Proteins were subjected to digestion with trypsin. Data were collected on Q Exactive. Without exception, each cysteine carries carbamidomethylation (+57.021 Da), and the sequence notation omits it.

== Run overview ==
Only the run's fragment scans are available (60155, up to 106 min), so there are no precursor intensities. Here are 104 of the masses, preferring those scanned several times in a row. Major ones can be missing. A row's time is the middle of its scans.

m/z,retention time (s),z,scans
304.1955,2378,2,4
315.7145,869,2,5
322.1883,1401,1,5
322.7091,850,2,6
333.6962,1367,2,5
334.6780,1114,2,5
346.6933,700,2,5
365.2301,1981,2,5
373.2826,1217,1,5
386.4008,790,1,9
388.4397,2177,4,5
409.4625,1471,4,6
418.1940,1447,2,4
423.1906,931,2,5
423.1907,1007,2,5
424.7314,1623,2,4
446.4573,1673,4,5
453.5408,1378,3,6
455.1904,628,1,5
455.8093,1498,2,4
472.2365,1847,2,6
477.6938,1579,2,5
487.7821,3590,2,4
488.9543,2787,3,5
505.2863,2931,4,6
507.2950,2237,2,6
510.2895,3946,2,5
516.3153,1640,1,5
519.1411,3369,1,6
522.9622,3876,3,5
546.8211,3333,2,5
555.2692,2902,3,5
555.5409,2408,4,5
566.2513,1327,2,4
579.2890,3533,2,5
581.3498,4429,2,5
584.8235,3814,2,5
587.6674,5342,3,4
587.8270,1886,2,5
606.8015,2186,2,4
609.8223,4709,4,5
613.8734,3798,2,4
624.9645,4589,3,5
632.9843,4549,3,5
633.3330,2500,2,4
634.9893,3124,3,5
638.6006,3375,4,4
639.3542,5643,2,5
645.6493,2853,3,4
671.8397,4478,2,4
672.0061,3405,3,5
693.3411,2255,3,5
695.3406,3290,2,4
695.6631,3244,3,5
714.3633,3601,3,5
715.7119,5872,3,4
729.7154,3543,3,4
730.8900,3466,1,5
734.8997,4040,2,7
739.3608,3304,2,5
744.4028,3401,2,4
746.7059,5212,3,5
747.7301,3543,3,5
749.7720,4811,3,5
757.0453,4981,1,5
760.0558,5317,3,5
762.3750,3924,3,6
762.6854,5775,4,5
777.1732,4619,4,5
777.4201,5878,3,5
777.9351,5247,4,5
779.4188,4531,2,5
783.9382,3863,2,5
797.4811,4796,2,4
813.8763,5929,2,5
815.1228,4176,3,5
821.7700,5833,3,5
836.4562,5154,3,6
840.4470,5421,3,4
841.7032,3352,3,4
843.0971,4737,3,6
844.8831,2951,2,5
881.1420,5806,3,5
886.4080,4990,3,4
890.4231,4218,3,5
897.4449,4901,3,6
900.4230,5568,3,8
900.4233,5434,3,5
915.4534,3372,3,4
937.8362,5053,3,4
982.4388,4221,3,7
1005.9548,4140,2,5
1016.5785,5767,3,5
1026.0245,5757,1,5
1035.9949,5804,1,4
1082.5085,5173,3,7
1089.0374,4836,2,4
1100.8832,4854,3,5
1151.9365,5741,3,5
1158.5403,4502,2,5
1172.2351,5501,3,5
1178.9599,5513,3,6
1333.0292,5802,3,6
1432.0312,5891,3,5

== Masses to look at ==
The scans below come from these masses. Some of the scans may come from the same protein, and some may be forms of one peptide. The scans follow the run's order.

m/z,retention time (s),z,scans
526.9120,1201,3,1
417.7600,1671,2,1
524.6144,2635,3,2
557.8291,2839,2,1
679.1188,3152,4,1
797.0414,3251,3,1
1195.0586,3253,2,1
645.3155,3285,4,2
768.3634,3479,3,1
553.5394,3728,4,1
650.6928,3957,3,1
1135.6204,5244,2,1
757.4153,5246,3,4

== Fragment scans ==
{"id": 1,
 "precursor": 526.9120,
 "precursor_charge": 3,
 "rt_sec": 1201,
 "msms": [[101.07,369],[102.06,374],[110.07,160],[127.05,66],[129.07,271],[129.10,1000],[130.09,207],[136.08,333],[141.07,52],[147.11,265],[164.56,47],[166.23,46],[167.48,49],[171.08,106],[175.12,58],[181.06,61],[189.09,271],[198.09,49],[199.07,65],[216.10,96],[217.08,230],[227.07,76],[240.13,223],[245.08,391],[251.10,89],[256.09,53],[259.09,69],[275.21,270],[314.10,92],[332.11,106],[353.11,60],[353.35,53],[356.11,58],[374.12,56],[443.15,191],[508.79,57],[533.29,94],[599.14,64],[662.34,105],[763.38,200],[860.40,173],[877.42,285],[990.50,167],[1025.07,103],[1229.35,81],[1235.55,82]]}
Suggested sequence: AGSEDELNTEEEKK
Confidence in the match: 99%
Next best: nothing close
Labelled peaks:
101.07  a2
102.06  imm E
129.07  b2
129.10  y1-H2O
130.09  y1-NH3
147.11  y1
198.09  b3-H2O
216.10  b3
275.21  y2
314.10  internal SED-H2O
332.11  internal SED
533.29  y4
662.34  y5
763.38  y6
860.40  y7-NH3
877.42  y7
990.50  y8

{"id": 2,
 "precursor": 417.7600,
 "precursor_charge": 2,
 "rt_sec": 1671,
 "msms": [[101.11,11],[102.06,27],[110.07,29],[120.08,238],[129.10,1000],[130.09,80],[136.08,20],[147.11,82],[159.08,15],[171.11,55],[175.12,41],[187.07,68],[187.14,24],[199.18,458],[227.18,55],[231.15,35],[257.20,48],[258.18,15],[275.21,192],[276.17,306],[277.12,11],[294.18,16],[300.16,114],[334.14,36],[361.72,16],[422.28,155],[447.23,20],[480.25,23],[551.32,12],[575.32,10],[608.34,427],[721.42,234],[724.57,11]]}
Suggested sequence: LLGEFKK
Confidence in the match: 98%
Next best: nothing close
Labelled peaks:
101.11  imm K
102.06  imm E
120.08  imm F
129.10  y1-H2O
130.09  y1-NH3
147.11  y1
159.08  internal GE-CO
171.11  internal LG
187.07  internal GE
199.18  a2
227.18  b2
257.20  y2-H2O
258.18  y2-NH3
275.21  y2
276.17  internal FK
277.12  internal EF
300.16  internal LGE
334.14  internal GEF
422.28  y3
447.23  internal LGEF
551.32  y4
608.34  y5
721.42  y6

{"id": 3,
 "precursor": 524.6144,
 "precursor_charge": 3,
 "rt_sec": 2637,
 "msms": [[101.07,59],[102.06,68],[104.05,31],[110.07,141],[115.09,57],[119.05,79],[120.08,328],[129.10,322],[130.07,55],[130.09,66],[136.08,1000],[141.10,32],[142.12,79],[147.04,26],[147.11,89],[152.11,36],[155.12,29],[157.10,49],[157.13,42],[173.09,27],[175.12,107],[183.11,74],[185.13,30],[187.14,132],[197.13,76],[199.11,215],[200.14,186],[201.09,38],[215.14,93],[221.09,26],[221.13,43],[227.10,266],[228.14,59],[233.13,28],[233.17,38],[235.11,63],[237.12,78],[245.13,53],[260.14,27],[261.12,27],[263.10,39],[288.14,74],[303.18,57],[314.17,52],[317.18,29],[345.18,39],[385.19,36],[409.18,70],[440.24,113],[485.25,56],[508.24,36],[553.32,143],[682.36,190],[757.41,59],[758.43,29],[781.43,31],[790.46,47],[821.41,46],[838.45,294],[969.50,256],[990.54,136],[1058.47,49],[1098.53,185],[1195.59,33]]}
Suggested sequence: YGTFIAEYNRPLK
Confidence in the match: 90%
Next best: nothing close
Labelled peaks:
102.06  imm E
120.08  imm F
129.10  y1-H2O
130.09  y1-NH3
136.08  imm Y
147.11  y1
221.09  b2
314.17  internal IAE
790.46  y6
990.54  y8
Probable second peptide in the scan: LTYPEMGVELHQR (3+), giving y1 175.12, b2 215.14, y2 303.18, y3 440.24, y4 553.32, y5 682.36, y6 781.43, y7 838.45, y8 969.50, y9 1098.53, y10 1195.59

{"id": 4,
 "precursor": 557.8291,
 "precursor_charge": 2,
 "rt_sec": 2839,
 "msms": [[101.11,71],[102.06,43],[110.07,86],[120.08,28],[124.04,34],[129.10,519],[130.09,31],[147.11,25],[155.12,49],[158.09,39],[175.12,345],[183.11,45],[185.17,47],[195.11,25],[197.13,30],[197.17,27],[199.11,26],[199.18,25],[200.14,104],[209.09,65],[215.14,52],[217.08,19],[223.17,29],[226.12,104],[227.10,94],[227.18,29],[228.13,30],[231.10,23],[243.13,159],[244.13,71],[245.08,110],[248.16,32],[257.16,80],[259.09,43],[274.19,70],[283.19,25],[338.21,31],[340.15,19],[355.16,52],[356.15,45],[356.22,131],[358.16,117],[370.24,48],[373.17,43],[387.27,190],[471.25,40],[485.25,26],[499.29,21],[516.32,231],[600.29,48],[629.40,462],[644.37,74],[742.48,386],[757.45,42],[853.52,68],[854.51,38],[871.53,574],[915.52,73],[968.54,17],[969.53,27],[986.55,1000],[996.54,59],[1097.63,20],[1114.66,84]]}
Suggested sequence: KDELLELVR
Confidence in the match: 99%
Next best: nothing close
Labelled peaks:
101.11  a1
102.06  imm E
158.09  y1-NH3
175.12  y1
199.18  internal LL-CO
215.14  internal EL-CO
217.08  internal DE-CO
226.12  b2-H2O
227.10  b2-NH3
227.18  internal LL
243.13  internal EL
244.13  b2
245.08  internal DE
257.16  y2-NH3
274.19  y2
338.21  internal ELL-H2O
340.15  internal DEL-H2O
355.16  b3-H2O
356.15  b3-NH3
356.22  internal ELL
358.16  internal DEL
370.24  y3-NH3
373.17  b3
387.27  y3
471.25  internal DELL
499.29  y4-NH3
516.32  y4
629.40  y5
742.48  y6
853.52  y7-H2O
854.51  y7-NH3
871.53  y7
968.54  y8-H2O
969.53  y8-NH3
986.55  y8
1114.66  parent

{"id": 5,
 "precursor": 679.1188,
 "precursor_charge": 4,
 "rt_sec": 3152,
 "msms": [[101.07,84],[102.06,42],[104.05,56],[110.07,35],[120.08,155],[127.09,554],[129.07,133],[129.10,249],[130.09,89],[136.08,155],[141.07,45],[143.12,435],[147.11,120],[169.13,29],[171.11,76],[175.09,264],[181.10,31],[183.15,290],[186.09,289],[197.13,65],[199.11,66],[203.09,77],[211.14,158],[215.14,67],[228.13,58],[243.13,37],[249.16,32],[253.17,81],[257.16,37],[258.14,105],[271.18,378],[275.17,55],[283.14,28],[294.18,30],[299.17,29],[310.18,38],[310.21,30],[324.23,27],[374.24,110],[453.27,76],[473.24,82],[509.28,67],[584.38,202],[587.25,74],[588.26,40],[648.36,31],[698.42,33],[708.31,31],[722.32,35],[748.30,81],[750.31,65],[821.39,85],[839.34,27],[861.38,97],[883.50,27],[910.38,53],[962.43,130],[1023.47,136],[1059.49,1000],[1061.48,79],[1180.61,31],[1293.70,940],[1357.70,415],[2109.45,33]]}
Suggested sequence: AMGQENHAAIKPILEINANNPIVQK
Confidence in the match: 90%
Next best: nothing close
Labelled peaks:
101.07  imm Q
102.06  imm E
104.05  imm M
110.07  imm H
129.10  y1-H2O
130.09  y1-NH3
147.11  y1
175.09  a2
203.09  b2
257.16  y2-H2O
258.14  y2-NH3
275.17  y2
374.24  y3
584.38  y5
698.42  y6
839.34  b8
883.50  y8
910.38  b9
1023.47  b10
Probable second peptide in the scan: GAGIPTLCDYYK (2+), giving b2 129.07, b3 186.09, b4 299.17, y2 310.18, y3 473.24, y5 748.30, y6 861.38, y7 962.43, y8 1059.49

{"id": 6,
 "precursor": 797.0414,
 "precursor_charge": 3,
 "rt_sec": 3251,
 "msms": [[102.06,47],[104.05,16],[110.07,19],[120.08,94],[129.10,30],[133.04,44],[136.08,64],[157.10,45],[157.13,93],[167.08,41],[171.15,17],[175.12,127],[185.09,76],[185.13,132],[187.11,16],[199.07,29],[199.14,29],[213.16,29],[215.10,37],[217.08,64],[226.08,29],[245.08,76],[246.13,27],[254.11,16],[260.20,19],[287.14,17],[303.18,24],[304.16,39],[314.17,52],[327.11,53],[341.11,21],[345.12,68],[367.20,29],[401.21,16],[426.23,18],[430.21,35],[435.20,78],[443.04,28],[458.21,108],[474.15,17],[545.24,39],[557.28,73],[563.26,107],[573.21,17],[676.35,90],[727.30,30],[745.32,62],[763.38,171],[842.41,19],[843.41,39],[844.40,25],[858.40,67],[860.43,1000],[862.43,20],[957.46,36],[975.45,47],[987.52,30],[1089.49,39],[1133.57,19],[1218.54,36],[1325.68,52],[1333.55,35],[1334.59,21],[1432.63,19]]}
Suggested sequence: LAESPSCIVVDENDPSLQMER
Confidence in the match: 99%
Next best: nothing close
Labelled peaks:
102.06  imm E
104.05  imm M
133.04  imm C(cam)
157.10  internal SP-CO
157.13  a2
167.08  internal SP-H2O
171.15  internal VV-CO
175.12  y1
185.09  internal SP
185.13  b2
187.11  internal VD-CO
199.07  internal ES-H2O
199.14  internal VV
213.16  internal IV
215.10  internal VD
217.08  internal ES
245.08  internal DE
287.14  y2-NH3
304.16  y2
314.17  b3
327.11  internal PSC-H2O
345.12  internal PSC
401.21  b4
426.23  internal PSLQ
435.20  y3
458.21  internal PSCI
474.15  internal DEND
545.24  y9^2+
557.28  internal PSCIV
563.26  y4
676.35  y5
727.30  b7-H2O
745.32  b7
763.38  y6
842.41  y7-H2O
843.41  y7-NH3
858.40  b8
860.43  y7
957.46  b9
975.45  y8
1089.49  y9
1218.54  y10
1333.55  y11
1432.63  y12

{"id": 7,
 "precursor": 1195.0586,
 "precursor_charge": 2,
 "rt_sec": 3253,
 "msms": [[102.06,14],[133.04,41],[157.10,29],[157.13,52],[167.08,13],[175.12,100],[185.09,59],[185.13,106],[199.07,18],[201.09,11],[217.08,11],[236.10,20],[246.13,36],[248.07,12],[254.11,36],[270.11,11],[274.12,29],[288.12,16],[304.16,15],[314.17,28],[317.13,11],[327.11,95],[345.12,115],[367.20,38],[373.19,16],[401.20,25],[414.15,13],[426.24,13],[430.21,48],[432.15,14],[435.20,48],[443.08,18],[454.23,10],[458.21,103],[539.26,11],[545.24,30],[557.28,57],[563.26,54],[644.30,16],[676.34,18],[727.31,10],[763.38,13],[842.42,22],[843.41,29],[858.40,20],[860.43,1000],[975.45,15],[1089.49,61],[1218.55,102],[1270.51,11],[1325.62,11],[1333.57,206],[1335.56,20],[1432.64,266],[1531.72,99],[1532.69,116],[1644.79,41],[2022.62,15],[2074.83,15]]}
The same neutral mass as scan 6, in a different charge state and at about the same time. The peaks in common include that scan's y5, y6, y7, y8, y9, y10, y11 and y12.
Suggested sequence: LAESPSCIVVDENDPSLQMER
Confidence in the match: 99%
Next best: nothing close
Labelled peaks:
102.06  imm E
133.04  imm C(cam)
157.10  internal SP-CO
157.13  a2
167.08  internal SP-H2O
175.12  y1
185.09  internal SP
185.13  b2
199.07  internal ES-H2O
201.09  internal AE
217.08  internal ES
246.13  internal CI-CO
248.07  internal SC
270.11  internal AES-H2O
274.12  internal CI
288.12  internal AES
304.16  y2
314.17  b3
327.11  internal PSC-H2O
345.12  internal PSC
373.19  internal CIV
401.20  b4
426.24  internal PSLQ
432.15  internal SPSC
435.20  y3
458.21  internal PSCI
545.24  y4-H2O
557.28  internal PSCIV
563.26  y4
676.34  y5
727.31  b7-H2O
763.38  y6
842.42  y7-H2O
843.41  y7-NH3
858.40  b8
860.43  y7
975.45  y8
1089.49  y9
1218.55  y10
1333.57  y11
1432.64  y12
1531.72  y13
1644.79  y14

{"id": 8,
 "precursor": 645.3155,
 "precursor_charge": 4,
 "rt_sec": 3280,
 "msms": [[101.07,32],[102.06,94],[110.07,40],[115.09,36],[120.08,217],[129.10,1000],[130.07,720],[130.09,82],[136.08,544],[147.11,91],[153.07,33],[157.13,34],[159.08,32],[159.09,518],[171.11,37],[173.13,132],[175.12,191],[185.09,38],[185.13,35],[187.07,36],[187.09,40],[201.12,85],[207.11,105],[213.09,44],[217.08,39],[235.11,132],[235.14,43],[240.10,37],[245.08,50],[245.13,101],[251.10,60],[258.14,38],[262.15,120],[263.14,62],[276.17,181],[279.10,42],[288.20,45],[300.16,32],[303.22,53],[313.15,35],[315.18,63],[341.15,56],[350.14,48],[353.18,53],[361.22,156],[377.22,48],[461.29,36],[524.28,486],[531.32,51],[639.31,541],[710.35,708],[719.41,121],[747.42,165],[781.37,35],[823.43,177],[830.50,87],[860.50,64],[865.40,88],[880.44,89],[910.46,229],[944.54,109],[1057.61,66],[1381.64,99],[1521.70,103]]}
Suggested sequence: FKTTSSEVKEDEWTSLADYVSR
Confidence in the match: 99%
Next best: nothing close
Labelled peaks:
102.06  imm E
120.08  imm F
136.08  imm Y
157.13  internal LA-CO
159.08  internal AD-CO
159.09  imm W
173.13  internal SL-CO
175.12  y1
185.13  internal LA
187.07  internal AD
201.12  internal SL
217.08  internal SE
235.14  internal YV-CO
245.08  internal ED
245.13  y2-NH3
251.10  internal DY-CO
258.14  internal KE
262.15  y2
263.14  internal YV
276.17  b2
279.10  internal DY
300.16  internal LAD
350.14  internal ADY
361.22  y3
377.22  b3
524.28  y4
639.31  y5
710.35  y6
781.37  b7
823.43  y7
880.44  b8
910.46  y8
1381.64  b12

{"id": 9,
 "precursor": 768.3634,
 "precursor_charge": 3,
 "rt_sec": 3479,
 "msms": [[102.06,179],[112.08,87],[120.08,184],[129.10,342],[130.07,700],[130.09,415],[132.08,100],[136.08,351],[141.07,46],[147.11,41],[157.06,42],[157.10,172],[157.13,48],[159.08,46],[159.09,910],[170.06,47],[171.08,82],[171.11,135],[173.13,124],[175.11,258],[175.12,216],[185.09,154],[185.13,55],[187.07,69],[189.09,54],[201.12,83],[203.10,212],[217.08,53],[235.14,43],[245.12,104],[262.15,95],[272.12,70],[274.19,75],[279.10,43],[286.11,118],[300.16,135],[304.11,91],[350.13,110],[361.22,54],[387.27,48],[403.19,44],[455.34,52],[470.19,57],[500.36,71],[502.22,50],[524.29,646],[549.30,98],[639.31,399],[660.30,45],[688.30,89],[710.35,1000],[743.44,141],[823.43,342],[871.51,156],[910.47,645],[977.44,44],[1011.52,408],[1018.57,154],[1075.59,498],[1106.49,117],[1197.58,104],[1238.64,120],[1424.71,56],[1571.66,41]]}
Against scan 8, the neutral mass is about 275.16 Da lighter. Shared peaks include scan 8's y1, y2, y3, y4, y5, y6, y7 and y8. Shifted by that mass: that scan's b12 to 1106.49 (b10 here).
Suggested sequence: TTSSEVKEDEWTSLADYVSR
Confidence in the match: 99%
Next best: nothing close
Labelled peaks:
102.06  imm E
136.08  imm Y
157.13  internal LA-CO
159.08  internal AD-CO
159.09  imm W
171.08  internal TS-H2O
173.13  internal SL-CO
175.11  a2
175.12  y1
185.09  b2-H2O
185.13  internal LA
187.07  internal AD
189.09  internal TS
201.12  internal SL
203.10  b2
217.08  internal SE
245.12  y2-NH3
262.15  y2
272.12  b3-H2O
279.10  internal DY
286.11  internal SSE-H2O
300.16  internal LAD
304.11  internal SSE
350.13  internal ADY
361.22  y3
502.22  internal KEDE
524.29  y4
639.31  y5
710.35  y6
823.43  y7
910.47  y8
977.44  b9
1011.52  y9
1106.49  b10
1197.58  y10

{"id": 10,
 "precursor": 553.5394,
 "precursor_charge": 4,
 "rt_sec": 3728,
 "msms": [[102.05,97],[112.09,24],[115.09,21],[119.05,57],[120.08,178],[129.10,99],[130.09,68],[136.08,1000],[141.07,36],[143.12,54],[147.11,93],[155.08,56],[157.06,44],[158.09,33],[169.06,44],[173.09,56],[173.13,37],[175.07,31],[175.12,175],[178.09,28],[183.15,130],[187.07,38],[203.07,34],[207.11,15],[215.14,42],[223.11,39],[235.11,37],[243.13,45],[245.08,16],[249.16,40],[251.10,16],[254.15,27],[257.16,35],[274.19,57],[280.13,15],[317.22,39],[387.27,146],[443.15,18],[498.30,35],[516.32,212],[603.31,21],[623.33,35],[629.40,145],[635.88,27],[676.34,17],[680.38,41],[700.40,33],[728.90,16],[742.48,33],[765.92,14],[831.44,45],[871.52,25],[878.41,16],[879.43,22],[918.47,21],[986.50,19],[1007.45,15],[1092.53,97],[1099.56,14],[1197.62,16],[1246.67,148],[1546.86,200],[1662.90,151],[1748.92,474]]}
Compared with scan 4, the neutral mass is about 1096.48 Da heavier. Shared peaks include scan 4's y1, y2, y3, y4, y5, y6 and y7.
Suggested sequence: EGLYSDFERKDELLELVR
Confidence in the match: 99%
Next best: nothing close
Labelled peaks:
102.05  a1
112.09  imm R-NH3
120.08  imm F
136.08  imm Y
158.09  y1-NH3
169.06  b2-H2O
175.07  internal SD-CO
175.12  y1
187.07  b2
203.07  internal SD
215.14  internal EL-CO
223.11  internal YS-CO
243.13  internal EL
245.08  internal DE
251.10  internal YS
257.16  y2-NH3
274.19  y2
387.27  y3
498.30  y4-H2O
516.32  y4
629.40  y5
635.88  y10^2+
700.40  y11^2+
742.48  y6
831.44  y13^2+
871.52  y7
1546.86  y12
1748.92  y14

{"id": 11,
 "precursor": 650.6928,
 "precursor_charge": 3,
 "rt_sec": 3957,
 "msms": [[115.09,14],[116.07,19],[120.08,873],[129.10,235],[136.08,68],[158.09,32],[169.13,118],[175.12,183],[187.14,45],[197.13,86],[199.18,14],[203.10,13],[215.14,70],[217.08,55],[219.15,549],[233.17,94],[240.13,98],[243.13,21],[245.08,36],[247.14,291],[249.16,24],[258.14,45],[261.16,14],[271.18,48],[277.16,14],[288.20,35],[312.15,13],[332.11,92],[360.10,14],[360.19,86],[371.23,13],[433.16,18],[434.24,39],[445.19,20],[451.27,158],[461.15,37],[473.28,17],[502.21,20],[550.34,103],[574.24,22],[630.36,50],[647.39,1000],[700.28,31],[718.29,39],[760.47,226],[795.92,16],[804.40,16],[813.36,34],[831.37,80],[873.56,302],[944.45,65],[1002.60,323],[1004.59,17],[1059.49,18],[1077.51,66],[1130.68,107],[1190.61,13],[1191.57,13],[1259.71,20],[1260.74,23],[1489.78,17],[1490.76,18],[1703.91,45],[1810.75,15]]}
Suggested sequence: VFITDDEKELLPVYLR
Confidence in the match: 99%
Next best: nothing close
Labelled peaks:
120.08  imm F
136.08  imm Y
158.09  y1-NH3
169.13  internal PV-CO
175.12  y1
187.14  internal IT-CO
197.13  internal PV
215.14  internal IT
217.08  internal TD
219.15  a2
233.17  internal FI-CO
240.13  internal EK-H2O
243.13  internal EL
245.08  internal DE
247.14  b2
249.16  internal YL-CO
258.14  internal EK
261.16  internal FI
271.18  y2-NH3
277.16  internal YL
288.20  y2
332.11  internal TDD
360.10  internal DDE
360.19  internal PVY
371.23  internal KEL
434.24  y3-NH3
445.19  internal ITDD
451.27  y3
461.15  internal TDDE
473.28  internal LPVY
502.21  internal DEKE
550.34  y4
630.36  y10^2+
647.39  y5
760.47  y6
795.92  y13^2+
873.56  y7
1002.60  y8
1059.49  b9-H2O
1077.51  b9
1130.68  y9
1190.61  b10
1259.71  y10
1489.78  y12
1703.91  y14

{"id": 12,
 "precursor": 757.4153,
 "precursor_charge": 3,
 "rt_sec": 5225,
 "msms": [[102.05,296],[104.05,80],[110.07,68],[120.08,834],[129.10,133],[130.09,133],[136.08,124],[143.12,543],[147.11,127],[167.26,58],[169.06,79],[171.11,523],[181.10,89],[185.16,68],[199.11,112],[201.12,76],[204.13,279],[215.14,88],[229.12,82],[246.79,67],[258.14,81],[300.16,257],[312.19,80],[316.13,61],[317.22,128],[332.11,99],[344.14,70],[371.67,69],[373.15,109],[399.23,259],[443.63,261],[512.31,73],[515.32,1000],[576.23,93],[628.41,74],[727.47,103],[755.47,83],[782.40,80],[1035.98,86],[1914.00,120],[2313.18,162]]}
Suggested sequence: GLEVLIMSDEIDDIVIPTIGK
Confidence in the match: 99%
Next best: nothing close
Labelled peaks:
102.05  imm E
104.05  imm M
129.10  y1-H2O
130.09  y1-NH3
143.12  a2
147.11  y1
171.11  b2
181.10  internal PT-H2O
199.11  internal PT
201.12  y4-NH3^2+
204.13  y2
215.14  internal TI
229.12  internal EV
300.16  b3
312.19  internal IPT
317.22  y3
332.11  internal SDE
344.14  internal IDD
399.23  b4
512.31  b5
515.32  y5
628.41  y6
727.47  y7

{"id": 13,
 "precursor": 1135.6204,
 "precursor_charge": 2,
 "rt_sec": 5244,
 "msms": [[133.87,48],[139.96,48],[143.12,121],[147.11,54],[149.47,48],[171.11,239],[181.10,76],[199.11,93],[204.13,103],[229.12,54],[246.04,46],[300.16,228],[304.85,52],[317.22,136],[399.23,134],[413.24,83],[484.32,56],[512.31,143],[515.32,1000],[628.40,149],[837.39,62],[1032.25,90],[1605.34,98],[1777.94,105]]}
The same neutral mass as scan 12, in a different charge state and at about the same time. The peaks in common include that scan's b3, b4, b5, y1, y2, y3, y5 and y6.
Suggested sequence: GLEVLIMSDEIDDIVIPTIGK
Confidence in the match: 90%
Next best: nothing close
Labelled peaks:
143.12  a2
147.11  y1
171.11  b2
181.10  internal PT-H2O
199.11  internal PT
204.13  y2
229.12  internal EV
300.16  b3
317.22  y3
399.23  b4
512.31  b5
515.32  y5
628.40  y6

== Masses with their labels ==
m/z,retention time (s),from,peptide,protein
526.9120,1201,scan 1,AGSEDELNTEEEKK,htpG
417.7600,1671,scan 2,LLGEFKK,htpG
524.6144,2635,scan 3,YGTFIAEYNRPLK,htpG
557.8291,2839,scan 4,KDELLELVR,htpG
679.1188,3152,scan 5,AMGQENHAAIKPILEINANNPIVQK,htpG
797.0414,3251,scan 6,LAESPSCIVVDENDPSLQMER,htpG
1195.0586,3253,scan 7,LAESPSCIVVDENDPSLQMER,htpG
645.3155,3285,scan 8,FKTTSSEVKEDEWTSLADYVSR,htpG
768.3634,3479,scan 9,TTSSEVKEDEWTSLADYVSR,htpG
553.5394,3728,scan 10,EGLYSDFERKDELLELVR,htpG
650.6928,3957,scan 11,VFITDDEKELLPVYLR,htpG
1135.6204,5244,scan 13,GLEVLIMSDEIDDIVIPTIGK,htpG
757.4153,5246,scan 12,GLEVLIMSDEIDDIVIPTIGK,htpG

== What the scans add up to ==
- Scans 1, 2, 3, 4, 5, 6, 7, 8, 9, 10, 11, 12 and 13: 11 peptides of Chaperone protein HtpG (htpG, A0AAE6M825, Treponema phagedenis). These scans cover residues 316-331, 368-374, 383-435, 467-487, 499-512, 545-565 and 569-593 of its 638 residues.